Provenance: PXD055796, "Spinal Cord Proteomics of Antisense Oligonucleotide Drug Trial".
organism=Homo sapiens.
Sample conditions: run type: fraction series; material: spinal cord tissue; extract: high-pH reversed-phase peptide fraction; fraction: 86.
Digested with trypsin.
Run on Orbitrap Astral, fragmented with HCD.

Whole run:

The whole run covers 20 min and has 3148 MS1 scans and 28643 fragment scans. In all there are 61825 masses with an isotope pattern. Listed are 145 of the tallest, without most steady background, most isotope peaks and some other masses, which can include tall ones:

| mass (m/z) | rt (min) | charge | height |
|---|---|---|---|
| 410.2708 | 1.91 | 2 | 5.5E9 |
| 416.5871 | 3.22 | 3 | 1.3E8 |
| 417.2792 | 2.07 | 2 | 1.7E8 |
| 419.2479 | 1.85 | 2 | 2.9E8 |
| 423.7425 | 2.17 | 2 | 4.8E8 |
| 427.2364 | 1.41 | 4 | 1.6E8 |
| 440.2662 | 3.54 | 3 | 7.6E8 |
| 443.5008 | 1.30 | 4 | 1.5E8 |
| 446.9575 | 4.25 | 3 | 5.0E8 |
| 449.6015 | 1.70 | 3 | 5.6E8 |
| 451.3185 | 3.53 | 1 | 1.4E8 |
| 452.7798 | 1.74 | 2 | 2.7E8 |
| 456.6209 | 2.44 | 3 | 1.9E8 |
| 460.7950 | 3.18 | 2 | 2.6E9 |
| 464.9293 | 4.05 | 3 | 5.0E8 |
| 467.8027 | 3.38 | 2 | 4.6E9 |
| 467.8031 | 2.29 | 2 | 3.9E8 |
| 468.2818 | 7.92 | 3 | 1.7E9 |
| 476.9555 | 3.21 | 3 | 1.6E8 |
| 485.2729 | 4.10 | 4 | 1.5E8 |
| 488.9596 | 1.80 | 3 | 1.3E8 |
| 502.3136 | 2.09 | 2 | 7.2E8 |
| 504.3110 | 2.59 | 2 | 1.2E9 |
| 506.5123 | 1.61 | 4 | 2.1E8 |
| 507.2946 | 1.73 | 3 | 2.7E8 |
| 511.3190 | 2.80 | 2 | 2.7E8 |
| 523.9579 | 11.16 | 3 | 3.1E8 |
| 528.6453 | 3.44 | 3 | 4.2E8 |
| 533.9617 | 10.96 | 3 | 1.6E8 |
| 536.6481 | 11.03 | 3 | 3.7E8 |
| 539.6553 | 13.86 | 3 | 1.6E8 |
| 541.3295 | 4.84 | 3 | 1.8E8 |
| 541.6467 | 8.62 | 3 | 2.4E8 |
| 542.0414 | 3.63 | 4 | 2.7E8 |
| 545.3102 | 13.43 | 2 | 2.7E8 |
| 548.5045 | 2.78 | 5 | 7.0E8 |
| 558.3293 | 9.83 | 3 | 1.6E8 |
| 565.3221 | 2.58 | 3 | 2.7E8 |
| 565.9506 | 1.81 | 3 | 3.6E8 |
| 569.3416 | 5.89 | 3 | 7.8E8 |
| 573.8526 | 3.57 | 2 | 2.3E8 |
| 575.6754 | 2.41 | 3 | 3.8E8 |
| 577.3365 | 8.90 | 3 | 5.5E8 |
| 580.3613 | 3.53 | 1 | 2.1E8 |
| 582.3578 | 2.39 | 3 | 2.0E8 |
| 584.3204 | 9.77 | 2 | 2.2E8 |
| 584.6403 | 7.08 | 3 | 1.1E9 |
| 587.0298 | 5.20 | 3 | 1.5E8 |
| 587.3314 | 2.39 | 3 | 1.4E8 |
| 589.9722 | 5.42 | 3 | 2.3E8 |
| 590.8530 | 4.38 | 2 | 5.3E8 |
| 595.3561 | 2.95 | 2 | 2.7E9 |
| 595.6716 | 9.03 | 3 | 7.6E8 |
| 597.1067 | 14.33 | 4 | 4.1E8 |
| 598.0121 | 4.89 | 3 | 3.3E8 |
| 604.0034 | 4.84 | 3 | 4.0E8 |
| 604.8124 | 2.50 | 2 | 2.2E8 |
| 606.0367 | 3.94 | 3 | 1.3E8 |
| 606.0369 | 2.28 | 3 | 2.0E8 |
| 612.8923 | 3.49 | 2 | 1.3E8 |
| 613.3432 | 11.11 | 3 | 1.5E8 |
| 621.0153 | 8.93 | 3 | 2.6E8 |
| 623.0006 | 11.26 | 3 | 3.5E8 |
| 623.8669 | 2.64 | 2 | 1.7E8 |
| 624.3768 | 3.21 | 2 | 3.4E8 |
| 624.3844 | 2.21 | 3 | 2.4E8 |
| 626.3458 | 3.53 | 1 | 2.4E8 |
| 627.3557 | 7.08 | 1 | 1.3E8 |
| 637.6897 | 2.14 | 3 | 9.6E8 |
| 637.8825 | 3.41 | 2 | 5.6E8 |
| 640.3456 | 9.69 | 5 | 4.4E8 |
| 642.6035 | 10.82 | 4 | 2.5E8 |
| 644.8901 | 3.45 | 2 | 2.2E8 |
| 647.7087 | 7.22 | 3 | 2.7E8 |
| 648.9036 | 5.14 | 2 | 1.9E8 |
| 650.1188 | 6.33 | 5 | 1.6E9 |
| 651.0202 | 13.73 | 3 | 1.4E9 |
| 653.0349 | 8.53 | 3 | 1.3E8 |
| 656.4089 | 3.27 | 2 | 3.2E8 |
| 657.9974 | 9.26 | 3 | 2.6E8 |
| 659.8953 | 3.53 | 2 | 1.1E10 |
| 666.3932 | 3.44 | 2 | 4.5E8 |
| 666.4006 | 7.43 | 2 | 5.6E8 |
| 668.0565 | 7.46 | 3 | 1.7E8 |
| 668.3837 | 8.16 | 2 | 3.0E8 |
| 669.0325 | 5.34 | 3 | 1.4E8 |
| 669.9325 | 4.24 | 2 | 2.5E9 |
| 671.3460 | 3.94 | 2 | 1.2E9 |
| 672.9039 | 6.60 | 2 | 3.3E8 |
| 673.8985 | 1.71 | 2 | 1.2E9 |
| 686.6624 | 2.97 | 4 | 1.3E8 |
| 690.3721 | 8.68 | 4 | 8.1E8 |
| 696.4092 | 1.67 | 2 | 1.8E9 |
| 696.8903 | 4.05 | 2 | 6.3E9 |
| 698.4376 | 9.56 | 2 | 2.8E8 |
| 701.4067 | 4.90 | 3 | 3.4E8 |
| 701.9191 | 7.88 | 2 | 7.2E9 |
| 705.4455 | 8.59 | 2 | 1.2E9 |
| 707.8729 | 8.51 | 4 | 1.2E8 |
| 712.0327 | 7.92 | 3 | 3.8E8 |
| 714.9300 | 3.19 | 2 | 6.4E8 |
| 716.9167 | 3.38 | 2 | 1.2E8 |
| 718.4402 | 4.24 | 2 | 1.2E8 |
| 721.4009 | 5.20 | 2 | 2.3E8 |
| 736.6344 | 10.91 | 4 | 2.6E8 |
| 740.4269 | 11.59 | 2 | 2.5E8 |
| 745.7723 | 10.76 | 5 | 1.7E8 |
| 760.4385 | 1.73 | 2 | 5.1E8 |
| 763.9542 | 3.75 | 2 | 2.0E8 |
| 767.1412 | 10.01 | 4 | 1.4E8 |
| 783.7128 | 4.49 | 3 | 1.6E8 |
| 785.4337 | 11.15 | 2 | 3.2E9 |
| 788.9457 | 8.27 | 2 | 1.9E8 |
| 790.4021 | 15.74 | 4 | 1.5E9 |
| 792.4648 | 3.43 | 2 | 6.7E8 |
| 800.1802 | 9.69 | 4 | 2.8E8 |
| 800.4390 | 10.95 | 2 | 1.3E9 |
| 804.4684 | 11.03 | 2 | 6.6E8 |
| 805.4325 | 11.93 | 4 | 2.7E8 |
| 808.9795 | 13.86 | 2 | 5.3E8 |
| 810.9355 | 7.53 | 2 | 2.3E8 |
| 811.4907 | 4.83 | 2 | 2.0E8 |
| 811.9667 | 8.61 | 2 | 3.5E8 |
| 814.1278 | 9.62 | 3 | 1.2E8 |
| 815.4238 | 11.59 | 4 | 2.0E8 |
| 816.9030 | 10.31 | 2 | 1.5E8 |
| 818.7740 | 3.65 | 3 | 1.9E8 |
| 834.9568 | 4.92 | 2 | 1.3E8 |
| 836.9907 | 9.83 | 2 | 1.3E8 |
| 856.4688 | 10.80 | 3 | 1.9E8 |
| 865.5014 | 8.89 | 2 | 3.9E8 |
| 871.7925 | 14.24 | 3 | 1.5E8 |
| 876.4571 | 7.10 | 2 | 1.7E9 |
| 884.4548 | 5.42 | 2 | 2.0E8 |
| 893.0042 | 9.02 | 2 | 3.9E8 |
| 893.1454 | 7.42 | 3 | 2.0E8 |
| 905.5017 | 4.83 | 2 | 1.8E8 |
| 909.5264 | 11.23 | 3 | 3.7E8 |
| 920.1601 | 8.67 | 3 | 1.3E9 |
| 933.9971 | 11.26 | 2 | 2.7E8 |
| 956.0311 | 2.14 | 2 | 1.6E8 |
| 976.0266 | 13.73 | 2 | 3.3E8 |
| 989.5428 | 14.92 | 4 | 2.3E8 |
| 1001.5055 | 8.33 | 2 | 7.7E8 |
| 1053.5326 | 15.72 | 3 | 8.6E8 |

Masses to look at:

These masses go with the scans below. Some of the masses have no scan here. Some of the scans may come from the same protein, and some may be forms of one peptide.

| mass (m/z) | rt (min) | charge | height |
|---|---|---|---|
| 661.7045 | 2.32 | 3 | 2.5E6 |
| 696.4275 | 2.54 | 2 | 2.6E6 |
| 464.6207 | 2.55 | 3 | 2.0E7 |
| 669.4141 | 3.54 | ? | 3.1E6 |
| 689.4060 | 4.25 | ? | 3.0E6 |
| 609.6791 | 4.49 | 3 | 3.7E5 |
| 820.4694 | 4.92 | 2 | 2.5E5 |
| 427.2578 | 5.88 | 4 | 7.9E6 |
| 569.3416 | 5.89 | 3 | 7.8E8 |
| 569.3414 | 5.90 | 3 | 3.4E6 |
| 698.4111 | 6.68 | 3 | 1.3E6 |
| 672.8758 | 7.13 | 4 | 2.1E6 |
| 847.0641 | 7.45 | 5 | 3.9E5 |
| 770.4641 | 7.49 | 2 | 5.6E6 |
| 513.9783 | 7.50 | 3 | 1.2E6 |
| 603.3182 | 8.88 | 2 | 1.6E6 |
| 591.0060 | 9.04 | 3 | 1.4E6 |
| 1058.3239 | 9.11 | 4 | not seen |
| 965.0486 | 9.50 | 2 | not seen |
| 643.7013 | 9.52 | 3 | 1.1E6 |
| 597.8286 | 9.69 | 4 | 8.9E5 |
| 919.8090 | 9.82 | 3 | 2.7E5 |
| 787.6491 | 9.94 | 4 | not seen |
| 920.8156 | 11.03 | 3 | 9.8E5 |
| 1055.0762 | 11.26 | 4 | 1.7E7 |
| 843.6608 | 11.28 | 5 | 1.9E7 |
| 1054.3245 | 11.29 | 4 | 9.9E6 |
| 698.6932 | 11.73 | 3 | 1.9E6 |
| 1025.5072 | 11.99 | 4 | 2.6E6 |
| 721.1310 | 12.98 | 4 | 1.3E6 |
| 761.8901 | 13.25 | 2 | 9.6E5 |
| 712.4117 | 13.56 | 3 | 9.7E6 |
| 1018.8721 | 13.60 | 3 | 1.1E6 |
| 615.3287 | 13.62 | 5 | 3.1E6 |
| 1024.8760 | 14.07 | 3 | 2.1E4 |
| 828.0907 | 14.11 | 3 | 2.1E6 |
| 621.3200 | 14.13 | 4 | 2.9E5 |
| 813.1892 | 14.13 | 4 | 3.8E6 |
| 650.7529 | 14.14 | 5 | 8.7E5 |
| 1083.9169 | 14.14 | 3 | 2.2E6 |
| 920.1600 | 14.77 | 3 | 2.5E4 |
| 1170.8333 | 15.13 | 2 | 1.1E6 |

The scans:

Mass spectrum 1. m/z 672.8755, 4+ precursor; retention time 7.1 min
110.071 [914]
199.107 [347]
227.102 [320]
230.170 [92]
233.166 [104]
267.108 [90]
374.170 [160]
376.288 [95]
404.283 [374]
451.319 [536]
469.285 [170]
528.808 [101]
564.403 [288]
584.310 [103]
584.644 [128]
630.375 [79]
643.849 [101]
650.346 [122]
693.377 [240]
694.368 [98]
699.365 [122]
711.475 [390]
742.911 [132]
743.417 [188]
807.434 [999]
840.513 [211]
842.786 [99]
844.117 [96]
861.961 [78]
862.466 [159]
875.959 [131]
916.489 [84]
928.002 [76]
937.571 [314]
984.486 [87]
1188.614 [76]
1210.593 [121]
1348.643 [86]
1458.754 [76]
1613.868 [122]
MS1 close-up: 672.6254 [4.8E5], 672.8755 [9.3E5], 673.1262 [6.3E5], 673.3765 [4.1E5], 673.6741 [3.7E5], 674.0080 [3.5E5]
Peak assignments: 451.32 = y1 +K[TMTpro], 564.40 = y2 +L, 711.48 = y3 +F, 840.51 = y4 +E, 937.57 = y5 +P, 469.29 = y5 2+, 404.28 = b1 +[TMTpro]-V, 630.38 = b3 +PE, 643.85 = b9 2+, 693.38 = b10 2+ +V, 742.91 = b11 2+ +V, 1613.87 = b12 +E, 807.43 = b12 2+, 875.96 = b13 2+ +H, 584.31 = b13 3+, 528.81 = y6-H2O 2+, 376.29 = a1, 199.11 = internal PE-CO, 227.10 = internal PE, 267.11 = internal EH, 374.17 = internal PEF, 110.07 = Imm-H, 584.64 = b13 3+ 13C, 743.42 = b11 2+ 13C
Assignment: [TMTpro]-VPEARPNSMVVEHPEFLK[TMTpro] at M+1, 0.99
From: Gelsolin (GSN, P06396)

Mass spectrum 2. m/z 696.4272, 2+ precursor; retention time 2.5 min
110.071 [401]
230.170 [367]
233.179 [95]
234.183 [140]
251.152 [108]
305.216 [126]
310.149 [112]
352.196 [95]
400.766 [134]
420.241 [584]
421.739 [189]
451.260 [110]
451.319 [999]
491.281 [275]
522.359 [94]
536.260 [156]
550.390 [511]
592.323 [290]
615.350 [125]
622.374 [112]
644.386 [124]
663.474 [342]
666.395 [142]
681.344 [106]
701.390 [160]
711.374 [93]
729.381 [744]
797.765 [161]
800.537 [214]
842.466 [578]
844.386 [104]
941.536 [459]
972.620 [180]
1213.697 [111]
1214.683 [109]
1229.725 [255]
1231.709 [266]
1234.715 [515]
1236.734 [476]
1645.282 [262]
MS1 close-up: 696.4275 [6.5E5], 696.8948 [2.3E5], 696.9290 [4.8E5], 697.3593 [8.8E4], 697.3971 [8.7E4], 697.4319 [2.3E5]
Peak assignments: 451.32 = y1 +K[TMTpro], 550.39 = y2 +V, 663.47 = y3 +L, 800.54 = y4 +H, 400.77 = y4 2+, 972.62 = y6 +AT, 420.24 = b1 +[TMTpro]-D, 491.28 = b2 +A, 592.32 = b3 +T, 729.38 = b4 +H, 842.47 = b5 +L, 421.74 = b5 2+, 941.54 = b6 +V, 711.37 = b4-H2O, 701.39 = a4, 251.15 = internal HL, 310.15 = internal ATH, 352.20 = internal THL, 110.07 = Imm-H, 305.22 = whole tag
Assignment: [TMTpro]-DATHLVK[TMTpro], 0.99
From: S-formylglutathione hydrolase (ESD, P10768)

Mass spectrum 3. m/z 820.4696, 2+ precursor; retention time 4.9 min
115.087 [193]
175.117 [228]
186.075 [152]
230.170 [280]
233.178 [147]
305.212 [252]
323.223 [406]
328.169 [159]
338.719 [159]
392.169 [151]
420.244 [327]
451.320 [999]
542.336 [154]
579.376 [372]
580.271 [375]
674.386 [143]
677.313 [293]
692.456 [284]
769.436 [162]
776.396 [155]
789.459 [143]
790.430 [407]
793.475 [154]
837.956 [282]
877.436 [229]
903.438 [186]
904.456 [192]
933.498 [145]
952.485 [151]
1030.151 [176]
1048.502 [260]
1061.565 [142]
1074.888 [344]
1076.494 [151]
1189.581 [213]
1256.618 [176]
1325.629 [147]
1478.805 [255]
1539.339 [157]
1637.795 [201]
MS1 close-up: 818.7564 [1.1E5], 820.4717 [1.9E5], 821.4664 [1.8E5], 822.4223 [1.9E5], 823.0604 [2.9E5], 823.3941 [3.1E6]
Peak assignments: 451.32 = y1 +K[TMTpro], 579.38 = y2 +Q, 692.46 = y3 +L, 420.24 = b1 +[TMTpro]-D, 580.27 = b2 +C[Carbamidomethyl], 677.31 = b3 +P, 776.40 = b4 +V, 877.44 = b5 +T, 1061.57 = b7 +AL, 305.21 = whole tag
Assignment: [TMTpro]-DC[Carbamidomethyl]PVTALQK[TMTpro], 0.99
From: Cyclic AMP-dependent transcription factor ATF-7 (ATF7, P17544)

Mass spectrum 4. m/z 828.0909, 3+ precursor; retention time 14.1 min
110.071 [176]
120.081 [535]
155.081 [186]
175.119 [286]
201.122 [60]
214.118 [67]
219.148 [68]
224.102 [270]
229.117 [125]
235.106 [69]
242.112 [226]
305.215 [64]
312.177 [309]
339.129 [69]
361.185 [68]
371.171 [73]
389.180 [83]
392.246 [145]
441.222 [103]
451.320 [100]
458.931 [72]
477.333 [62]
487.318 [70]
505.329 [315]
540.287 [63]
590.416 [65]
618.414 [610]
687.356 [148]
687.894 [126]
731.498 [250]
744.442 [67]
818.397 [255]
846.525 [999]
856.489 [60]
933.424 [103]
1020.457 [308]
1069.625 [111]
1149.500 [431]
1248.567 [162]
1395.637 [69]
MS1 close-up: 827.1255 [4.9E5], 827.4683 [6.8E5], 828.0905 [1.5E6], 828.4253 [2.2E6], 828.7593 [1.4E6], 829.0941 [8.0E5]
Peak assignments: 175.12 = y1 +R, 312.18 = y2 +H, 441.22 = y3 +E, 540.29 = y4 +V, 687.36 = y5 +F, 818.40 = y6 +M, 933.42 = y7 +D, 1020.46 = y8 +S, 1149.50 = y9 +E, 1248.57 = y10 +V, 1395.64 = y11 +F, 392.25 = b1 +[TMTpro]-S, 505.33 = b2 +L, 618.41 = b3 +L, 731.50 = b4 +L, 846.53 = b5 +D, 487.32 = b2-H2O, 1069.63 = b8-H2O, 477.33 = a2, 590.42 = a3, 155.08 = internal PG, 201.12 = internal LD-CO, 224.10 = internal PGS-H2O, 229.12 = internal LD, 235.11 = internal SF, 242.11 = internal PGS, 389.18 = internal PGSF, 110.07 = Imm-H, 120.08 = Imm-F, 305.22 = whole tag
Assignment: [TMTpro]-SLLLDPGSFVESDMFVEHR, 0.99
From: Propionyl-CoA carboxylase beta chain, mitochondrial (PCCB, P05166)

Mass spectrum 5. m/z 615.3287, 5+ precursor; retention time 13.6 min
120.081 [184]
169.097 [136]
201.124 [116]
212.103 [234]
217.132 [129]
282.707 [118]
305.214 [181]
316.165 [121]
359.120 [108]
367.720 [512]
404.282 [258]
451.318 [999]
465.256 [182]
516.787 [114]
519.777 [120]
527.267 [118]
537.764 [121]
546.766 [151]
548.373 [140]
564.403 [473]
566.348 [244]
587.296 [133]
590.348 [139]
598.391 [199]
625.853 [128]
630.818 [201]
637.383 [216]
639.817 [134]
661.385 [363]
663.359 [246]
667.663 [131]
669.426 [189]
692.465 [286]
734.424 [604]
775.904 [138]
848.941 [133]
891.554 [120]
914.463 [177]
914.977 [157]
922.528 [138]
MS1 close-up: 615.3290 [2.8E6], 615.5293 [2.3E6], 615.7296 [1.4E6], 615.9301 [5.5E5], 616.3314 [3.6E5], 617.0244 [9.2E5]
Peak assignments: 451.32 = y1 +K[TMTpro], 564.40 = y2 +L, 282.71 = y2 2+, 692.47 = y4 +GA, 891.55 = y6 +AQ, 404.28 = b1 +[TMTpro]-V, 663.36 = b4 +SN[Deamidated]G, 316.17 = internal PFA, 359.12 = internal DEN, 120.08 = Imm-F, 305.21 = whole tag
Assignment: [TMTpro]-VSN[Deamidated]GAGTMSVSLVADENPFAQGALK[TMTpro], 0.80
From: Gelsolin (GSN, P06396), if the peptide is right

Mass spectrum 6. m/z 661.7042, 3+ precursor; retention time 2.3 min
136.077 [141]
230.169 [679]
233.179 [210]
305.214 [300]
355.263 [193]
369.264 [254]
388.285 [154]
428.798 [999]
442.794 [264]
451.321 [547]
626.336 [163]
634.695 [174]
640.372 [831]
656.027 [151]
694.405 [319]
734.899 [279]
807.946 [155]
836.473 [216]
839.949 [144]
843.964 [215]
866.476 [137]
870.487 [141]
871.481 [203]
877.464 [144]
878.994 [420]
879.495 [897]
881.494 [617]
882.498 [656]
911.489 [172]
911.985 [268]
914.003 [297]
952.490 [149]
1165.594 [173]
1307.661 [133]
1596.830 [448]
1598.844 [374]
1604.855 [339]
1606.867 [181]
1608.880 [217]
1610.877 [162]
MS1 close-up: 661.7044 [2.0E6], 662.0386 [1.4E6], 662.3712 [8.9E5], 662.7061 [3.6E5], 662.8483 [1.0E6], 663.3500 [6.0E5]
Peak assignments: 451.32 = y1 +K[TMTpro], 694.41 = y3 +NE, 952.49 = y5 +EE, 369.26 = b1 2+ +[TMTpro]-K[TMTpro], 442.79 = b2 2+ +F, 640.37 = precursor-CH4SO 3+, 656.03 = precursor-NH3 3+, 305.21 = whole tag
Assignment: [TMTpro]-K[TMTpro]FM[Oxidation]EENEK[TMTpro], 0.90
From: B-cell receptor-associated protein 29 (BCAP29, Q9UHQ4)

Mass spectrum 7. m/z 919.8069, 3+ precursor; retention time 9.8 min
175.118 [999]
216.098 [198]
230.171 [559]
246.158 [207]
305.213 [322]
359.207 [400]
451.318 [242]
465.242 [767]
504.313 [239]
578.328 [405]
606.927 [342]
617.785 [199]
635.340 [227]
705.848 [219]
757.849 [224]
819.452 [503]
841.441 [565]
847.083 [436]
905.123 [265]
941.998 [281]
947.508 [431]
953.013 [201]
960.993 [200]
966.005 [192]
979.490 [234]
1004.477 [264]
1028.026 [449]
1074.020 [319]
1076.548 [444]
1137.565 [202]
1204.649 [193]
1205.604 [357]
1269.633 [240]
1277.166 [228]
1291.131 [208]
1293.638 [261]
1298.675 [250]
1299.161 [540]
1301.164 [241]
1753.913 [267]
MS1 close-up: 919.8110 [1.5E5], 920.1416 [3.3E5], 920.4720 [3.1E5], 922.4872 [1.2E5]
Peak assignments: 175.12 = y1 +R, 246.16 = y2 +A, 947.51 = y8, 1076.55 = y9 +E, 1205.60 = y10 +E, 819.45 = y11 2+ +K[TMTpro], 465.24 = b1 +[TMTpro]-C[Carbamidomethyl], 578.33 = b2 +L, 841.44 = b9 2+, 979.49 = b11 2+ +EF, 1028.03 = b12 2+ +P, 305.21 = whole tag
Assignment: [TMTpro]-C[Carbamidomethyl]LPSNEDK[TMTpro]EEFPLC[Carbamidomethyl]ALAR, 0.99
From: F-box only protein 17 (FBXO17, Q96EF6)

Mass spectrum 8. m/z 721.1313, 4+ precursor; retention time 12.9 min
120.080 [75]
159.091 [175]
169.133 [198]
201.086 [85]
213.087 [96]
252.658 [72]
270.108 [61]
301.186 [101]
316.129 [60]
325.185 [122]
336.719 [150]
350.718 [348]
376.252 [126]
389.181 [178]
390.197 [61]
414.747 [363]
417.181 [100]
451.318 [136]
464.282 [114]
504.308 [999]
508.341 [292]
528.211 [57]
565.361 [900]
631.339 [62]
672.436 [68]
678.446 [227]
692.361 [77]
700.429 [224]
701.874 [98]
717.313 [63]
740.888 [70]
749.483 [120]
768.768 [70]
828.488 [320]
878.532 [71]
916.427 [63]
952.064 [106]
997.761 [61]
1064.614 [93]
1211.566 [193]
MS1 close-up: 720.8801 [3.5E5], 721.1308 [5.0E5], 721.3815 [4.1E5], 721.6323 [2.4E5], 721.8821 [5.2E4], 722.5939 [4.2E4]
Peak assignments: 451.32 = y1 +K[TMTpro], 508.34 = y2 +G, 565.36 = y3 +G, 678.45 = y4 +L, 749.48 = y5 +A, 878.53 = y6 +E, 1064.61 = y7 +W, 692.36 = y10 2+ +DGF, 740.89 = y11 2+ +P, 376.25 = b1 +[TMTpro]-A, 504.31 = b2 +Q, 700.43 = b4 +PV, 828.49 = b5 +Q, 672.44 = a4, 201.09 = internal AE, 213.09 = internal PD, 270.11 = internal PDG, 316.13 = internal WE, 325.19 = internal QPV, 120.08 = Imm-F, 159.09 = Imm-W
Assignment: [TMTpro]-AQPVQVAEGSEPDGFWEALGGK[TMTpro] at M+1, 0.99
From: Gelsolin (GSN, P06396)

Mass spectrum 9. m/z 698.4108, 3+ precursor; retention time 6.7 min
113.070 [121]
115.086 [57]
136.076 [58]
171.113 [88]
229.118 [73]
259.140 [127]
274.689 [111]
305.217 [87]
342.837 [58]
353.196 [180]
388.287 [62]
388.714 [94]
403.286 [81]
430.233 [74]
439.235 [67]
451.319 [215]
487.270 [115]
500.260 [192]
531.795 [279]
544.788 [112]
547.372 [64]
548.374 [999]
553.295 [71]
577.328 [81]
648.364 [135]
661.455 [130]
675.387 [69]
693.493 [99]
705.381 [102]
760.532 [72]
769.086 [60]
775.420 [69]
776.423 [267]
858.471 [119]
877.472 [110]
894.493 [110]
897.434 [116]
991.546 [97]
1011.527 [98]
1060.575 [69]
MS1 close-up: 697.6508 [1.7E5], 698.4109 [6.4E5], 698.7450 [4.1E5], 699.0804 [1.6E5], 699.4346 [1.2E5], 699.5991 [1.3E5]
Peak assignments: 451.32 = y1 +K[TMTpro], 548.37 = y2 +P, 274.69 = y2 2+, 661.46 = y3 +L, 760.53 = y4 +V, 577.33 = b3 +[TMTpro]-ANS, 648.36 = b4 +A, 705.38 = b5 +G, 776.42 = b6 +A, 877.47 = b7 +T, 171.11 = internal AV, 229.12 = internal VE, 305.22 = whole tag
Assignment: [TMTpro]-ANSAGATRAVEVLPK[TMTpro] at M+1, 0.90
From: Gelsolin (GSN, P06396)

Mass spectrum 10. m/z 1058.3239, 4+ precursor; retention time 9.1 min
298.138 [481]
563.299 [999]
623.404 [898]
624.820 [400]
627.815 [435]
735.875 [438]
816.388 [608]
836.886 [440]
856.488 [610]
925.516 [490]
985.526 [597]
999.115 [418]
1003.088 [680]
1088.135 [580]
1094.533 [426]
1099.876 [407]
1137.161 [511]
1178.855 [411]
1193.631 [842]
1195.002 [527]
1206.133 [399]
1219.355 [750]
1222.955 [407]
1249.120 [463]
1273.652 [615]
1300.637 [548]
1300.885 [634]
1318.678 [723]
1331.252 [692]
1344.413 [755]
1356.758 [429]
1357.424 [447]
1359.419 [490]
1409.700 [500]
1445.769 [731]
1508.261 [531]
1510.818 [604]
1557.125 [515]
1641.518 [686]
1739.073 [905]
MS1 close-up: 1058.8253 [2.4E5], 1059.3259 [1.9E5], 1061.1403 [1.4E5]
Peak assignments: 623.40 = y3 +TAK[TMTpro], 1193.63 = y9, 1137.16 = y17 2+, 1331.25 = y20 2+ +M[Oxidation]LQ, 856.49 = b5, 985.53 = b6 +E, 563.30 = b8-H2O 2+, 627.82 = b9-H2O 2+, 1510.82 = b23-NH3 2+, 298.14 = internal PEA
Assignment: [TMTpro]-VHVSEEGTEPEAM[Oxidation]LQVLGPK[TMTpro]PALPAGTEDTAK[TMTpro], 0.60
From: Gelsolin (GSN, P06396), if the peptide is right

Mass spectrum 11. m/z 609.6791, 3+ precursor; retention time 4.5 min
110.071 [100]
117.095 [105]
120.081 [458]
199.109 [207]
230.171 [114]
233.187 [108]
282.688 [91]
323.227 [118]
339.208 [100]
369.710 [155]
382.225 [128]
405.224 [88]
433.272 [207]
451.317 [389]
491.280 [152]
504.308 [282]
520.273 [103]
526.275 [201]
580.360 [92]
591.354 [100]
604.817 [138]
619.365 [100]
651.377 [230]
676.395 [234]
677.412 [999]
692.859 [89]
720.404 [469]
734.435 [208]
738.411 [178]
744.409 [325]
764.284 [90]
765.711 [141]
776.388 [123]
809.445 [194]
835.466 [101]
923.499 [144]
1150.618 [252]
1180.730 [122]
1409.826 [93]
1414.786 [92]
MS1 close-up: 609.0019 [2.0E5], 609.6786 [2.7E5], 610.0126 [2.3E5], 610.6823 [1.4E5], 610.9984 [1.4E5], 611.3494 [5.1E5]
Peak assignments: 451.32 = y1 +K[TMTpro], 580.36 = y2 +E, 677.41 = y3 +P, 339.21 = y3 2+, 433.27 = b1 +[TMTpro]-Q, 504.31 = b2 +A, 651.38 = b3 +F, 738.41 = b4 +S, 809.45 = b5 +A, 923.50 = b6 +N, 1150.62 = b8 +QV, 720.40 = b4-H2O, 120.08 = Imm-F
Assignment: [TMTpro]-QAFSANQVPEK[TMTpro], 0.99
From: All-trans-retinol 13,14-reductase (RETSAT, Q6NUM9)

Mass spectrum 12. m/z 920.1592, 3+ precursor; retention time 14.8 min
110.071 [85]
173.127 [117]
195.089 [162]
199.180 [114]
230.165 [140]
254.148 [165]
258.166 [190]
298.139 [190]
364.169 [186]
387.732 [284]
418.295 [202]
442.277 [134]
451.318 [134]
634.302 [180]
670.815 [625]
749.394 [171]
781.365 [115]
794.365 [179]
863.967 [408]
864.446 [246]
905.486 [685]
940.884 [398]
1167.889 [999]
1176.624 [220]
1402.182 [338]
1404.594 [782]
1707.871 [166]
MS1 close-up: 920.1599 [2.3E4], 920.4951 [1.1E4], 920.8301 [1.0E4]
Peak assignments: no ion series assigned
Assignment: no reliable match

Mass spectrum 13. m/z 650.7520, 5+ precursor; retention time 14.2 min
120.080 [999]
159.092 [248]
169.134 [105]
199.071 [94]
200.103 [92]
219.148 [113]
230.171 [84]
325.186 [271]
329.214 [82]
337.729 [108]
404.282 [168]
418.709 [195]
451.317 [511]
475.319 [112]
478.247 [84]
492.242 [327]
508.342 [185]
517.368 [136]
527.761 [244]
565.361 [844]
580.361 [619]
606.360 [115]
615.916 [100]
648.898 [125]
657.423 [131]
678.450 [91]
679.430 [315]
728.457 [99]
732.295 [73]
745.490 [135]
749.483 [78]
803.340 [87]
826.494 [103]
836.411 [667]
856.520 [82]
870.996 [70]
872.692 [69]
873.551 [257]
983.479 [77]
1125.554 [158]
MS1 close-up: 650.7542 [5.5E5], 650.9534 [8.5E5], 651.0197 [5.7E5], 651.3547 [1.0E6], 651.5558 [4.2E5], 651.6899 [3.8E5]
Peak assignments: 451.32 = y1 +K[TMTpro], 508.34 = y2 +G, 565.36 = y3 +G, 678.45 = y4 +L, 749.48 = y5 +A, 404.28 = b1 +[TMTpro]-V, 517.37 = b2 +L, 337.73 = b3 2+ +R[Deamidated], 745.49 = b4 +A, 873.55 = b5 +Q, 648.90 = b9 2+, 657.42 = b3-NH3, 329.21 = b3-NH3 2+, 728.46 = b4-NH3, 856.52 = b5-NH3, 200.10 = internal AQ, 325.19 = internal QPV, 732.30 = internal PDGFWE, 120.08 = Imm-F, 159.09 = Imm-W
Assignment: [TMTpro]-VLR[Deamidated]AQPVQVAEGSEPDGFWEALGGK[TMTpro], 0.40
From: Gelsolin (GSN, P06396), if the peptide is right

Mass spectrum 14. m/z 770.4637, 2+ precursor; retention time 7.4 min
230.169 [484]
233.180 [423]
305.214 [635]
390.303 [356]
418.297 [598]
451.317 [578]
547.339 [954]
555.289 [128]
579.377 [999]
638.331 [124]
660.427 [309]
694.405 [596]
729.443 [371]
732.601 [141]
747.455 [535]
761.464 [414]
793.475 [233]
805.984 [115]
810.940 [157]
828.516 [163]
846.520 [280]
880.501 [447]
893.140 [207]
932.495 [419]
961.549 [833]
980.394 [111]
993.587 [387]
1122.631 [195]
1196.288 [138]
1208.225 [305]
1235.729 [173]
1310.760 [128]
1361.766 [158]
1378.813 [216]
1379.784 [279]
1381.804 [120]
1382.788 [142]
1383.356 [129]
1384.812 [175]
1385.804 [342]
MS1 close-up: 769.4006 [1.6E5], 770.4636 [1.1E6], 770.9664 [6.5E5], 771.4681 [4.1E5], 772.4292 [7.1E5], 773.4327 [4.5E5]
Peak assignments: 451.32 = y1 +K[TMTpro], 579.38 = y3 +GA, 694.41 = y4 +D, 793.48 = y5 +V, 880.50 = y6 +S, 993.59 = y7 +L, 1122.63 = y8 +E, 418.30 = b1 +[TMTpro]-L, 547.34 = b2 +E, 660.43 = b3 +L, 747.46 = b4 +S, 846.52 = b5 +V, 961.55 = b6 +D, 729.44 = b4-H2O, 828.52 = b5-H2O, 390.30 = a1, 761.46 = precursor-H2O 2+, 305.21 = whole tag
Assignment: [TMTpro]-LELSVDGAK[TMTpro], 0.99
From: Complement C4-A (C4A, P0C0L4) (or a close relative)

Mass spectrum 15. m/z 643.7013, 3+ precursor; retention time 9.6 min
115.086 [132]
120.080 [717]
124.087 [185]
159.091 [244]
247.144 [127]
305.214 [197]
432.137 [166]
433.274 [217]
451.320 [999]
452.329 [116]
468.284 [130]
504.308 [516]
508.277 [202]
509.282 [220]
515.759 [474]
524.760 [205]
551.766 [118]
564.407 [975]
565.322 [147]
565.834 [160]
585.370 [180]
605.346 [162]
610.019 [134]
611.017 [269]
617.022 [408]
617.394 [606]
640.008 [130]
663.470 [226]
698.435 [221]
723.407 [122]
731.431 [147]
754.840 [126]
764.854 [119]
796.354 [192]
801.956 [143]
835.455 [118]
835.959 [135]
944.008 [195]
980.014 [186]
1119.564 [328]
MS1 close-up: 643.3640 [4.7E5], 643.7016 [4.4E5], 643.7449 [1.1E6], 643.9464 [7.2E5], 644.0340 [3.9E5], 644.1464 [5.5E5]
Peak assignments: 451.32 = y1 +K[TMTpro], 564.41 = y2 +L, 663.47 = y3 +V, 433.27 = b2 +[TMTpro]-AG, 504.31 = b3 +A, 617.39 = b4 +L, 731.43 = b5 +N, 1119.56 = b9, 247.14 = internal FV, 432.14 = internal NSN[Deamidated]D, 120.08 = Imm-F, 305.21 = whole tag
Assignment: [TMTpro]-AGALNSN[Deamidated]DAFVLK[TMTpro], 0.90
From: Gelsolin (GSN, P06396)

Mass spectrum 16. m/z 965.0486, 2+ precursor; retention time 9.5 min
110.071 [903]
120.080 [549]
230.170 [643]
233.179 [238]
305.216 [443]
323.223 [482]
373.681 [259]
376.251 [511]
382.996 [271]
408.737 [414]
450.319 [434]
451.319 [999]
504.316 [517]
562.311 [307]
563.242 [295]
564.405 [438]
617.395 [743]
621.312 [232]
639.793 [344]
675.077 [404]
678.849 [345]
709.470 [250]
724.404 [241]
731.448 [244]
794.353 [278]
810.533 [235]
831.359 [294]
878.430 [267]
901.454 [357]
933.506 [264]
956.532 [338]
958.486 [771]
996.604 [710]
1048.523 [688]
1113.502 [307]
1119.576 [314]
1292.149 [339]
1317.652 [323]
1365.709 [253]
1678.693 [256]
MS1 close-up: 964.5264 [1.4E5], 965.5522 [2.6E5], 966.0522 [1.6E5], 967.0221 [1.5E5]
The same neutral mass as scan 15, at another charge and at about the same time. Recurring here: that scan's b3, b4, b5, b9, y1 and y2.
Peak assignments: 451.32 = y1 +K[TMTpro], 564.41 = y2 +L, 810.53 = y4 +FV, 996.60 = y6 +DA, 376.25 = b1 +[TMTpro]-A, 504.32 = b3 +GA, 617.40 = b4 +L, 731.45 = b5 +N, 933.51 = b7 +SN[Deamidated], 1048.52 = b8 +D, 1119.58 = b9 +A, 1365.71 = b11 +FV, 956.53 = precursor-NH3 2+, 120.08 = Imm-F, 305.22 = whole tag
Assignment: [TMTpro]-AGALNSN[Deamidated]DAFVLK[TMTpro], 0.99
From: Gelsolin (GSN, P06396)

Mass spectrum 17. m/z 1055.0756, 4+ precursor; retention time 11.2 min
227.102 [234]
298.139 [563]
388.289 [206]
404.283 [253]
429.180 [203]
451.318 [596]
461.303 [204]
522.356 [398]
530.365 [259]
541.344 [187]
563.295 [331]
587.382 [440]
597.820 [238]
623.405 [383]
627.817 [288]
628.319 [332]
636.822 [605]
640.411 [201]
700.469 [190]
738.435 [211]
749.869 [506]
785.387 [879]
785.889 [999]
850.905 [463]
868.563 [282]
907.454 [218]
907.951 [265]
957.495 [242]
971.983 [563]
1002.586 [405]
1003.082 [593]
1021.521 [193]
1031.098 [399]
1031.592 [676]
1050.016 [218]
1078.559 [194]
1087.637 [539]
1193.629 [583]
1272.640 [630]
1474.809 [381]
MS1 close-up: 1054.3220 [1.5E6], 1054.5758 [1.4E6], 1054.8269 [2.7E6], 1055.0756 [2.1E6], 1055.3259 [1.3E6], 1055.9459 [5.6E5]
Peak assignments: 451.32 = y1 +K[TMTpro], 522.36 = y2 +A, 623.41 = y3 +T, 738.44 = y4 +D, 1193.63 = y9, 1474.81 = y12 +PAL, 1002.59 = y14 2+ +PK[TMTpro], 1031.10 = y15 2+ +G, 1087.64 = y16 2+ +L, 404.28 = b1 +[TMTpro]-V, 541.34 = b2 +H, 640.41 = b3 +V, 1272.64 = b9, 636.82 = b9 2+, 749.87 = b11 2+ +PE, 785.39 = b12 2+ +A, 850.91 = b13 2+ +M, 907.45 = b14 2+ +L, 1078.56 = y8-H2O, 563.30 = b8-H2O 2+, 627.82 = b9-H2O 2+, 227.10 = internal EP, 298.14 = internal PEA, 429.18 = internal PEAM, 530.37 = internal PK[TMTpro], 587.38 = internal GPK[TMTpro], 700.47 = internal LGPK[TMTpro], 628.32 = b9-H2O 2+ 13C, 785.89 = b12 2+ 13C, 907.95 = b14 2+ 13C, 1003.08 = y14 2+ 13C, 1031.59 = y15 2+ 13C
Assignment: [TMTpro]-VHVSEEGTEPEAMLQVLGPK[TMTpro]PALPAGTEDTAK[TMTpro] at M+3, 0.70; alternatively [TMTpro]-VHVSEEGTEPEAMLQ[Deamidated]VLGPK[TMTpro]PALPAGTEDTAK[TMTpro] at M+2, 0.25
A deamidated peptide is hard to tell from a heavier isotope of the unmodified one.
From: Gelsolin (GSN, P06396)

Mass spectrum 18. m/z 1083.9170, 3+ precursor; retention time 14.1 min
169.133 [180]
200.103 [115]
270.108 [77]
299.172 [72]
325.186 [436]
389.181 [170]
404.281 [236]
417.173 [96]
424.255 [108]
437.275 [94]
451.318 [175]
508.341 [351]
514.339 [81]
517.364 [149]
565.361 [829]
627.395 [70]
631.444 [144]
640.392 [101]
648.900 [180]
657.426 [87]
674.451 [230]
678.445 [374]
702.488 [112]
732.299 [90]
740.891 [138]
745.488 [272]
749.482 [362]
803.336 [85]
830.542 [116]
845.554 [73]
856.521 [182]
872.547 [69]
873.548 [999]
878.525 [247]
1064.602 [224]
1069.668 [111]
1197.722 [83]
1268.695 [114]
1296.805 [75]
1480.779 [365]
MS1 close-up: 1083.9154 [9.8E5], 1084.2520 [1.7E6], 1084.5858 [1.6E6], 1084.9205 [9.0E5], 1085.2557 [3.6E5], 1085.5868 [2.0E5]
Peak assignments: 451.32 = y1 +K[TMTpro], 508.34 = y2 +G, 565.36 = y3 +G, 678.45 = y4 +L, 749.48 = y5 +A, 878.53 = y6 +E, 1064.60 = y7 +W, 1268.70 = y9 +GF, 1480.78 = y11 +PD, 740.89 = y11 2+, 404.28 = b1 +[TMTpro]-V, 517.36 = b2 +L, 674.45 = b3 +R[Deamidated], 745.49 = b4 +A, 873.55 = b5 +Q, 437.28 = b5 2+, 1069.67 = b7 +PV, 1197.72 = b8 +Q, 1296.81 = b9 +V, 648.90 = b9 2+, 657.43 = b3-NH3, 856.52 = b5-NH3, 640.39 = b9-NH3 2+, 845.55 = a5, 200.10 = internal AQ, 270.11 = internal PDG, 299.17 = internal QVA, 325.19 = internal QPV, 417.17 = internal PDGF, 424.26 = internal PVQV, 732.30 = internal PDGFWE
Assignment: [TMTpro]-VLR[Deamidated]AQPVQVAEGSEPDGFWEALGGK[TMTpro], 0.90
From: Gelsolin (GSN, P06396)

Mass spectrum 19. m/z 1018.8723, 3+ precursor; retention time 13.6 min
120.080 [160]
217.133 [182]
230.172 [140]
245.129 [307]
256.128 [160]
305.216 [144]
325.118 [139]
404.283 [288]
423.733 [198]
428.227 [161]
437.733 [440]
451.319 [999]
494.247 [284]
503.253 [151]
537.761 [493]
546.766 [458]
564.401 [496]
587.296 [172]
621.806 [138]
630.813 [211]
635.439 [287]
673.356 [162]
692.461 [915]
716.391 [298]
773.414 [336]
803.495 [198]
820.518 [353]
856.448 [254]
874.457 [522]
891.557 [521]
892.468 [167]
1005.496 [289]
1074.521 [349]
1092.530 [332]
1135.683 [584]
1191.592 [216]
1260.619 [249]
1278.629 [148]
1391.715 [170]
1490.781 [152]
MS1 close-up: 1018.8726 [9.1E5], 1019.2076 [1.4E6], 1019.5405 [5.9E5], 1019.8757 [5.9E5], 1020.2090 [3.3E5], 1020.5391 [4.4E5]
Peak assignments: 451.32 = y1 +K[TMTpro], 564.40 = y2 +L, 635.44 = y3 +A, 692.46 = y4 +G, 820.52 = y5 +Q, 891.56 = y6 +A, 1135.68 = y8 +PF, 404.28 = b1 +[TMTpro]-V, 716.39 = b5, 773.41 = b6 +G, 874.46 = b7 +T, 1005.50 = b8 +M, 1092.53 = b9 +S, 1191.59 = b10 +V, 1278.63 = b11 +S, 1391.72 = b12 +L, 1490.78 = b13 +V, 803.50 = y5-NH3, 856.45 = b7-H2O, 1074.52 = b9-H2O, 1260.62 = b11-H2O, 217.13 = internal PF-CO, 245.13 = internal PF, 120.08 = Imm-F, 305.22 = whole tag
Assignment: [TMTpro]-VSN[Ammonia-loss]GAGTMSVSLVADENPFAQGALK[TMTpro], 0.70
From: Gelsolin (GSN, P06396), if the peptide is right

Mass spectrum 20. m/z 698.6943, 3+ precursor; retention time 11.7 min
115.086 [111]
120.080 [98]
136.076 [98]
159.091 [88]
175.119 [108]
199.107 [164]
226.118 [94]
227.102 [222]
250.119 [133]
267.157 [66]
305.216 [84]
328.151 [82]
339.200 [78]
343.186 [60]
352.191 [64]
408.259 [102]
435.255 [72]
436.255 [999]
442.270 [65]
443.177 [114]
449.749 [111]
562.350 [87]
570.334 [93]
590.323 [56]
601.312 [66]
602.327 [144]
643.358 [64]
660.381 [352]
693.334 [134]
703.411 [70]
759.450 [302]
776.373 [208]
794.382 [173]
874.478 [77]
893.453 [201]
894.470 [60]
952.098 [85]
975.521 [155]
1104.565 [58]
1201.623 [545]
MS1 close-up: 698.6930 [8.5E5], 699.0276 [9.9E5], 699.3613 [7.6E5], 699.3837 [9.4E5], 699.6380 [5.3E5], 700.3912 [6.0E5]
Peak assignments: 175.12 = y1 +R, 660.38 = y5, 759.45 = y6 +V, 874.48 = y7 +D, 975.52 = y8 +T, 1104.57 = y9 +E, 1201.62 = y10 +P, 601.31 = y10 2+, 436.26 = b1 +[TMTpro]-M, 693.33 = b3 +PC[Carbamidomethyl], 794.38 = b4 +T, 893.45 = b5 +V, 643.36 = y5-NH3, 776.37 = b4-H2O, 408.26 = a1, 199.11 = internal PE-CO, 226.12 = internal PQ, 227.10 = internal PE, 328.15 = internal PET, 339.20 = internal PQL, 443.18 = internal PETD, 120.08 = Imm-F, 305.22 = whole tag
Assignment: [TMTpro]-MPC[Carbamidomethyl]TVPETDVPQLFR, 0.99
From: Membrane progestin receptor beta (PAQR8, Q8TEZ7)

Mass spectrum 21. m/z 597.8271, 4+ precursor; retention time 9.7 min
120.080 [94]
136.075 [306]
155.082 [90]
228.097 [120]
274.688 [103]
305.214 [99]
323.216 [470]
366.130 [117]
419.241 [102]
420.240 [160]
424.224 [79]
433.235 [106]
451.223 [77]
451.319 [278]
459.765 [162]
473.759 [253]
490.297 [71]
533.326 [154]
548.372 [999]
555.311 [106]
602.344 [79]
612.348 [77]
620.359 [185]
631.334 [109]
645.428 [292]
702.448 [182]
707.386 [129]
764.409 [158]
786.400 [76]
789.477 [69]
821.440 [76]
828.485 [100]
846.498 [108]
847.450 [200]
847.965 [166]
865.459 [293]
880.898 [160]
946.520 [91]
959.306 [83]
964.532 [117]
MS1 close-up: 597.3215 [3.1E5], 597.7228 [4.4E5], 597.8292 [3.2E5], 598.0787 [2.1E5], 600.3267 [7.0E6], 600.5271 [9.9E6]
Peak assignments: no ion series assigned
Assignment: not identified

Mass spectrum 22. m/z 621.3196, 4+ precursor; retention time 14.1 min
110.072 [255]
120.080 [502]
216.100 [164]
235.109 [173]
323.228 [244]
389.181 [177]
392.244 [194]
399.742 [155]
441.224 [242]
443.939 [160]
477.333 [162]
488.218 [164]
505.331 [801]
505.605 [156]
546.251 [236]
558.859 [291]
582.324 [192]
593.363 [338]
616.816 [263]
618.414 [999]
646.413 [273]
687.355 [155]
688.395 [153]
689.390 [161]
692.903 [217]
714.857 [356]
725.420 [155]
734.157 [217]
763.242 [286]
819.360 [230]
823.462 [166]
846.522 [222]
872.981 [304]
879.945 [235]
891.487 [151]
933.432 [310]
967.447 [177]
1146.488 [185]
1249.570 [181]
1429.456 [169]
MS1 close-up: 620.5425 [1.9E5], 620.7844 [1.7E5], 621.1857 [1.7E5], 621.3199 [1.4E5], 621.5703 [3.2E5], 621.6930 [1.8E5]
Same neutral mass as scan 4, at another charge and at about the same time. Shared peaks include that scan's b1, b2, b3, b5, y3, y5 and y7.
Peak assignments: 441.22 = y3 +EHR, 687.36 = y5 +FV, 933.43 = y7 +DM, 546.25 = y14 3+, 392.24 = b1 +[TMTpro]-S, 505.33 = b2 +L, 618.41 = b3 +L, 846.52 = b5 +LD, 477.33 = a2, 616.82 = precursor-H2O 4+, 235.11 = internal SF, 389.18 = internal PGSF, 110.07 = Imm-H, 120.08 = Imm-F
Assignment: [TMTpro]-SLLLDPGSFVESDMFVEHR, 0.75
From: Propionyl-CoA carboxylase beta chain, mitochondrial (PCCB, P05166), if the peptide is right

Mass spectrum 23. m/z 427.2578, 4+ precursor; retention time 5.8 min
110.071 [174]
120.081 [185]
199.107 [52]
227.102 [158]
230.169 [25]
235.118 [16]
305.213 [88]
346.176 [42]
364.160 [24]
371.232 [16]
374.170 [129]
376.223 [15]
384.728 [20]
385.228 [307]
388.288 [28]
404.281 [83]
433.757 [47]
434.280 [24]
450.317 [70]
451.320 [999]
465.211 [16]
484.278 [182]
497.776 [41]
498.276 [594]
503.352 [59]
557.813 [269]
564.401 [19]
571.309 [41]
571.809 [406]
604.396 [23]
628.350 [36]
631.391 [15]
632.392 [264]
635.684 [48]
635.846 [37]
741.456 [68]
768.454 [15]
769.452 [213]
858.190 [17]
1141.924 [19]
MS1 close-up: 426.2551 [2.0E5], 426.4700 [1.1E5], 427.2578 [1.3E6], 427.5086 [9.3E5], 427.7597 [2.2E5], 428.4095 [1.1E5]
Peak assignments: 451.32 = y1 +K[TMTpro], 564.40 = y2 +L, 404.28 = b1 +[TMTpro]-V, 503.35 = b2 +V, 632.39 = b3 +E, 769.45 = b4 +H, 385.23 = b4 2+, 433.76 = b5 2+ +P, 498.28 = b6 2+ +E, 571.81 = b7 2+ +F, 628.35 = b8 2+ +L, 376.22 = b4-H2O 2+, 604.40 = a3, 741.46 = a4, 199.11 = internal PE-CO, 227.10 = internal PE, 235.12 = internal HP, 364.16 = internal EHP, 374.17 = internal PEF, 110.07 = Imm-H, 120.08 = Imm-F, 305.21 = whole tag
Assignment: [TMTpro]-VVEHPEFLK[TMTpro], 0.99
From: Gelsolin (GSN, P06396)

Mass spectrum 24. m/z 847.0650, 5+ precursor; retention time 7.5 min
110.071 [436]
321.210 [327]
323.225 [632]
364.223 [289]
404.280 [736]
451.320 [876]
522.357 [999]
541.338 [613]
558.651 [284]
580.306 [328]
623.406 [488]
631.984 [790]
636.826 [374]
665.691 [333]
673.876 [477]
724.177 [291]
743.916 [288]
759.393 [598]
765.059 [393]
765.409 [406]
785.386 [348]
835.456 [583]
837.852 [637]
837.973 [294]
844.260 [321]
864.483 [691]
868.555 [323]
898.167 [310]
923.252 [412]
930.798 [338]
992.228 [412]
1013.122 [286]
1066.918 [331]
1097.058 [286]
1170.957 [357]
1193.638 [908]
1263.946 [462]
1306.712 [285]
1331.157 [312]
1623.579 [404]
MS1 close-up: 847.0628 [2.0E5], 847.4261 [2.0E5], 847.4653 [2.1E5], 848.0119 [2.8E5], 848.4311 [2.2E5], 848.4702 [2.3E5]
Peak assignments: 451.32 = y1 +K[TMTpro], 522.36 = y2 +A, 623.41 = y3 +T, 1193.64 = y9, 1306.71 = y10 +L, 404.28 = b1 +[TMTpro]-V, 541.34 = b2 +H, 364.22 = b4 2+ +VS, 636.83 = b9 2+, 785.39 = b12 2+ +PEA, 110.07 = Imm-H
Assignment: [TMTpro]-VHVSEEGTEPEAM[Oxidation]LQVLGPK[TMTpro]PALPAGTEDTAK[TMTpro] at M+1, 0.60; alternatively [TMTpro]-VHVSEEGTEPEAMLQVLGP[Oxidation]K[TMTpro]PALPAGTEDTAK[TMTpro] at M+1, 0.15; alternatively [TMTpro]-VHVSEEGTEPEAMLQVLGPK[TMTpro]P[Oxidation]ALPAGTEDTAK[TMTpro] at M+1, 0.15
Positional isomers that this scan does not fully resolve.
From: Gelsolin (GSN, P06396)

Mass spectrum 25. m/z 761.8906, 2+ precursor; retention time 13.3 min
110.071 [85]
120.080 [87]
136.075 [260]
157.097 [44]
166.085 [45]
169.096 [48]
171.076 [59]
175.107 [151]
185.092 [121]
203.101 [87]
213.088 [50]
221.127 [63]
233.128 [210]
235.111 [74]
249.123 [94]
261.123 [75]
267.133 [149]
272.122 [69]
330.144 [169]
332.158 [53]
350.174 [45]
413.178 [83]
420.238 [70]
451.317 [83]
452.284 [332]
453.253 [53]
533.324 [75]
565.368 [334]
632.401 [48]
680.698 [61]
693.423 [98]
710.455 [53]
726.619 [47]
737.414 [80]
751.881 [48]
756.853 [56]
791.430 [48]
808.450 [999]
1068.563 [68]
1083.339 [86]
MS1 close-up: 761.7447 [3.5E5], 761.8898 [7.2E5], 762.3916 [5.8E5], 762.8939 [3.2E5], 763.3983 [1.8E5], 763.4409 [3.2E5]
Peak assignments: 166.09 = y1 +F, 267.13 = y2 +T, 452.28 = b1 +[TMTpro]-F, 565.37 = b2 +L, 693.42 = b3 +Q, 808.45 = b4 +D, 1068.56 = b6 +PY, 249.12 = y2-H2O, 350.17 = y3-H2O, 791.43 = b4-NH3, 175.11 = internal TT-CO, 185.09 = internal DP-CO, 203.10 = internal TT, 213.09 = internal DP, 233.13 = internal PY-CO, 261.12 = internal PY, 120.08 = Imm-F, 136.08 = Imm-Y
Assignment: [TMTpro]-FLQDPYSTTF, 0.99
From: TBC1 domain family member 17 (TBC1D17, Q9HA65)

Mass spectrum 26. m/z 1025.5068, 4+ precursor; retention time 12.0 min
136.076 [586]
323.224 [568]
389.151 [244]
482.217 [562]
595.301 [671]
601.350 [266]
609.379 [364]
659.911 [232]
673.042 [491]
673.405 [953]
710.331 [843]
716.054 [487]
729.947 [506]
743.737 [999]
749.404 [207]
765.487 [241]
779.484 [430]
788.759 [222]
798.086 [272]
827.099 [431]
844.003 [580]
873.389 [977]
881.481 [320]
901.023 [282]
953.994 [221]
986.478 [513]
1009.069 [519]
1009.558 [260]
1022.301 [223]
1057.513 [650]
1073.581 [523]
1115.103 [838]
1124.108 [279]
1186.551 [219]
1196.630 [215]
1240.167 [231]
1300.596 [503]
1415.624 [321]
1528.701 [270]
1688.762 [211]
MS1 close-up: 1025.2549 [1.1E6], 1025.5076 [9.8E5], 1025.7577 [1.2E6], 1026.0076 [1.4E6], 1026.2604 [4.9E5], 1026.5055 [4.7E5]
Peak assignments: no ion series assigned
Assignment: none found

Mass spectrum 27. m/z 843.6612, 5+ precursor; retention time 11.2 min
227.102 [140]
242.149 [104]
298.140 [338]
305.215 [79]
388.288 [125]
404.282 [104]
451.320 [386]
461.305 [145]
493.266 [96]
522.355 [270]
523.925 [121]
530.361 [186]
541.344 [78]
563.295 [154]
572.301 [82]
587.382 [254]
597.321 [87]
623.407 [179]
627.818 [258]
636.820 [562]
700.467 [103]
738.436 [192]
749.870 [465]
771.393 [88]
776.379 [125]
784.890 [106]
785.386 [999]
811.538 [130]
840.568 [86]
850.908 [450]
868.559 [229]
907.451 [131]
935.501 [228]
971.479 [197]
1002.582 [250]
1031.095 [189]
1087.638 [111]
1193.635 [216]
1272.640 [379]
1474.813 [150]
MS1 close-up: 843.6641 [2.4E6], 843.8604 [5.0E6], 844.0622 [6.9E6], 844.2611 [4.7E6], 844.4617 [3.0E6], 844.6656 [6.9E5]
Peak assignments: 451.32 = y1 +K[TMTpro], 522.36 = y2 +A, 623.41 = y3 +T, 738.44 = y4 +D, 1193.64 = y9, 597.32 = y9 2+, 1474.81 = y12 +PAL, 1002.58 = y14 2+ +PK[TMTpro], 1031.10 = y15 2+ +G, 1087.64 = y16 2+ +L, 404.28 = b1 +[TMTpro]-V, 541.34 = b2 +H, 493.27 = b6 2+, 572.30 = b8 2+ +GT, 1272.64 = b9 +E, 636.82 = b9 2+, 749.87 = b11 2+ +PE, 785.39 = b12 2+ +A, 850.91 = b13 2+ +M, 907.45 = b14 2+ +L, 971.48 = b15 2+ +Q, 563.30 = b8-H2O 2+, 627.82 = b9-H2O 2+, 776.38 = b12-H2O 2+, 227.10 = internal EP, 242.15 = internal LQ, 298.14 = internal PEA, 530.36 = internal PK[TMTpro], 587.38 = internal GPK[TMTpro], 700.47 = internal LGPK[TMTpro], 811.54 = internal PK[TMTpro]PAL, 305.22 = whole tag
Assignment: [TMTpro]-VHVSEEGTEPEAMLQVLGPK[TMTpro]PALPAGTEDTAK[TMTpro], 0.99
From: Gelsolin (GSN, P06396)

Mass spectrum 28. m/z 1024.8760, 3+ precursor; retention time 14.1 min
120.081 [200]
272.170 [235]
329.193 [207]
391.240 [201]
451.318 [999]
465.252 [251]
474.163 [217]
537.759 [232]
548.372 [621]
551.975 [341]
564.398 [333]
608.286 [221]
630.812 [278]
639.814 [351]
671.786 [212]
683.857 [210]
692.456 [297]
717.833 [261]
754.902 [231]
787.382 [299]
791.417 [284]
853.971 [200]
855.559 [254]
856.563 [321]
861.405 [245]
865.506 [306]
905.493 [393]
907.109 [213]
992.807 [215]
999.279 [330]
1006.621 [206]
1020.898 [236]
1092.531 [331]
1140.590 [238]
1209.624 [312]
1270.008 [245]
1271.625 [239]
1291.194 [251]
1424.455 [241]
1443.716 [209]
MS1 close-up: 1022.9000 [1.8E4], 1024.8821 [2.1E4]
Peak assignments: 451.32 = y1 +K[TMTpro], 564.40 = y2 +L, 692.46 = y4 +GA, 791.42 = b6, 1209.62 = b10, 1092.53 = b9-H2O, 120.08 = Imm-F
Assignment: [TMTpro]-VSN[Deamidated]GAGTMSVSLVADENPFAQGALK[TMTpro], 0.55
From: Gelsolin (GSN, P06396), if the peptide is right

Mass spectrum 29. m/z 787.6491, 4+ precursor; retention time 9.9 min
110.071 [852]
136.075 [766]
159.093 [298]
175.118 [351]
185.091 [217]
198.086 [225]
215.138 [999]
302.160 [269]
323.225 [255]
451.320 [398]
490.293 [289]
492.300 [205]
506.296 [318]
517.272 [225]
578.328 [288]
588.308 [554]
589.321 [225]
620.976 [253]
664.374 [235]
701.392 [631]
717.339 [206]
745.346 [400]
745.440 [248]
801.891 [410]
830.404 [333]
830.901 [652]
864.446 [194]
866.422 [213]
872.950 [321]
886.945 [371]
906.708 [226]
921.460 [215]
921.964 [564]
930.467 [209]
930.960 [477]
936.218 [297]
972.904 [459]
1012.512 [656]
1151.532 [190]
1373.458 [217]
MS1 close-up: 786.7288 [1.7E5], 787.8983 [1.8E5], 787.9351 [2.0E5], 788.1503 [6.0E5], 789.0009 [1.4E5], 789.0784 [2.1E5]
Peak assignments: 175.12 = y1 +R, 517.27 = y4 +NVE, 588.31 = y5 +A, 701.39 = y6 +I, 1012.51 = y9 +SSH, 745.35 = b10 2+, 801.89 = b11 2+ +L, 830.40 = b12 2+ +G, 886.95 = b13 2+ +L, 930.47 = b14 2+ +S, 921.46 = b14-H2O 2+, 110.07 = Imm-H, 136.08 = Imm-Y, 159.09 = Imm-W, 830.90 = b12 2+ 13C
Assignment: [TMTpro]-NWRDPDQTDGLGLSYLSSHIANVER, 0.90
From: Gelsolin (GSN, P06396)

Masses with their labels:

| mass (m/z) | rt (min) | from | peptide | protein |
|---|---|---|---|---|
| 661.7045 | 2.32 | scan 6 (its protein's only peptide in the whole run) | [TMTpro]-K[TMTpro]FM[Oxidation]EENEK[TMTpro] | BCAP29 (rests on one peptide) |
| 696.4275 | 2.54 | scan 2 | [TMTpro]-DATHLVK[TMTpro] | ESD |
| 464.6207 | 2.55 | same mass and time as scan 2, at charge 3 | [TMTpro]-DATHLVK[TMTpro] | ESD |
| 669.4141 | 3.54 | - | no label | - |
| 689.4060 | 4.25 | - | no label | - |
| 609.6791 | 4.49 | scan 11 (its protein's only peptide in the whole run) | [TMTpro]-QAFSANQVPEK[TMTpro] | RETSAT (rests on one peptide) |
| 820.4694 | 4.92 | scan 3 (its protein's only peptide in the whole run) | [TMTpro]-DC[Carbamidomethyl]PVTALQK[TMTpro] | ATF7 (rests on one peptide) |
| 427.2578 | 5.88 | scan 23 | [TMTpro]-VVEHPEFLK[TMTpro] | GSN |
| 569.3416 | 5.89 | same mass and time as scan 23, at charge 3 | [TMTpro]-VVEHPEFLK[TMTpro] | GSN |
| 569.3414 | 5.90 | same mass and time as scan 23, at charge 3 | [TMTpro]-VVEHPEFLK[TMTpro] | GSN |
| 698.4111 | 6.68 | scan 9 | [TMTpro]-ANSAGATRAVEVLPK[TMTpro] at M+1 | GSN |
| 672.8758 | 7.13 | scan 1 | [TMTpro]-VPEARPNSMVVEHPEFLK[TMTpro] at M+1 | GSN |
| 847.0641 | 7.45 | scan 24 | [TMTpro]-VHVSEEGTEPEAM[Oxidation]LQVLGPK[TMTpro]PALPAGTEDTAK[TMTpro] at M+1 (site uncertain) | GSN |
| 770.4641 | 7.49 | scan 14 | [TMTpro]-LELSVDGAK[TMTpro] | C4A (or a close relative) |
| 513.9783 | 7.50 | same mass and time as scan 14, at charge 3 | [TMTpro]-LELSVDGAK[TMTpro] | C4A (or a close relative) |
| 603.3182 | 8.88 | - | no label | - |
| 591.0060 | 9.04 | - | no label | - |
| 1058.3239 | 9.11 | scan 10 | [TMTpro]-VHVSEEGTEPEAM[Oxidation]LQVLGPK[TMTpro]PALPAGTEDTAK[TMTpro] (uncertain) | GSN, if the peptide is right |
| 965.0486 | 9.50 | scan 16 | [TMTpro]-AGALNSN[Deamidated]DAFVLK[TMTpro] | GSN |
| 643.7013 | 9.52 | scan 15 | [TMTpro]-AGALNSN[Deamidated]DAFVLK[TMTpro] | GSN |
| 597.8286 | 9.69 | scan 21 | no label | - |
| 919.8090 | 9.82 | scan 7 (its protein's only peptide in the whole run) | [TMTpro]-C[Carbamidomethyl]LPSNEDK[TMTpro]EEFPLC[Carbamidomethyl]ALAR | FBXO17 (rests on one peptide) |
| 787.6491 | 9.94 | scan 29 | [TMTpro]-NWRDPDQTDGLGLSYLSSHIANVER | GSN |
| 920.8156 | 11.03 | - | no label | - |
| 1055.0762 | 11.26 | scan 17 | [TMTpro]-VHVSEEGTEPEAMLQVLGPK[TMTpro]PALPAGTEDTAK[TMTpro] at M+3 (uncertain) | GSN |
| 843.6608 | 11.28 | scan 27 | [TMTpro]-VHVSEEGTEPEAMLQVLGPK[TMTpro]PALPAGTEDTAK[TMTpro] | GSN |
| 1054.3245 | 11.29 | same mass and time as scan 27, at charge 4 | [TMTpro]-VHVSEEGTEPEAMLQVLGPK[TMTpro]PALPAGTEDTAK[TMTpro] | GSN |
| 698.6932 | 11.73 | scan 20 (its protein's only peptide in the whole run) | [TMTpro]-MPC[Carbamidomethyl]TVPETDVPQLFR | PAQR8 (rests on one peptide) |
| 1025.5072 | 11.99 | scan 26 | no label | - |
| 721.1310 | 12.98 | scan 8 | [TMTpro]-AQPVQVAEGSEPDGFWEALGGK[TMTpro] at M+1 | GSN |
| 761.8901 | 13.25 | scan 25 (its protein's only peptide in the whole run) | [TMTpro]-FLQDPYSTTF | TBC1D17 (rests on one peptide) |
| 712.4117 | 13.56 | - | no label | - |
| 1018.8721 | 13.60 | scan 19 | [TMTpro]-VSN[Ammonia-loss]GAGTMSVSLVADENPFAQGALK[TMTpro] (uncertain) | GSN, if the peptide is right |
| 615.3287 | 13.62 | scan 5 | [TMTpro]-VSN[Deamidated]GAGTMSVSLVADENPFAQGALK[TMTpro] (uncertain) | GSN, if the peptide is right |
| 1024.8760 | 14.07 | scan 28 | [TMTpro]-VSN[Deamidated]GAGTMSVSLVADENPFAQGALK[TMTpro] (uncertain) | GSN, if the peptide is right |
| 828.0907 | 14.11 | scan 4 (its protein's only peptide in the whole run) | [TMTpro]-SLLLDPGSFVESDMFVEHR | PCCB (rests on one peptide) |
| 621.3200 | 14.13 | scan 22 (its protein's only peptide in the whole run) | [TMTpro]-SLLLDPGSFVESDMFVEHR (uncertain) | PCCB, if the peptide is right (rests on one peptide) |
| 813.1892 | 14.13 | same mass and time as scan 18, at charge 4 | [TMTpro]-VLR[Deamidated]AQPVQVAEGSEPDGFWEALGGK[TMTpro] | GSN |
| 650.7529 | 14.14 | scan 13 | [TMTpro]-VLR[Deamidated]AQPVQVAEGSEPDGFWEALGGK[TMTpro] (only a guess) | GSN, if the peptide is right |
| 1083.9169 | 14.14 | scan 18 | [TMTpro]-VLR[Deamidated]AQPVQVAEGSEPDGFWEALGGK[TMTpro] | GSN |
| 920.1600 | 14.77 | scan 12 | no label | - |
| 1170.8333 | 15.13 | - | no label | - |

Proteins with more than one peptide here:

- Scans 1, 8, 9, 15, 16, 17, 18, 23, 24, 27 and 29: 8 peptides of Gelsolin (GSN, P06396). These scans cover residues 44-61, 258-289, 395-419, 570-597 and 624-648 of its 782 residues. Scans 5, 10, 13, 19 and 28 may belong here too.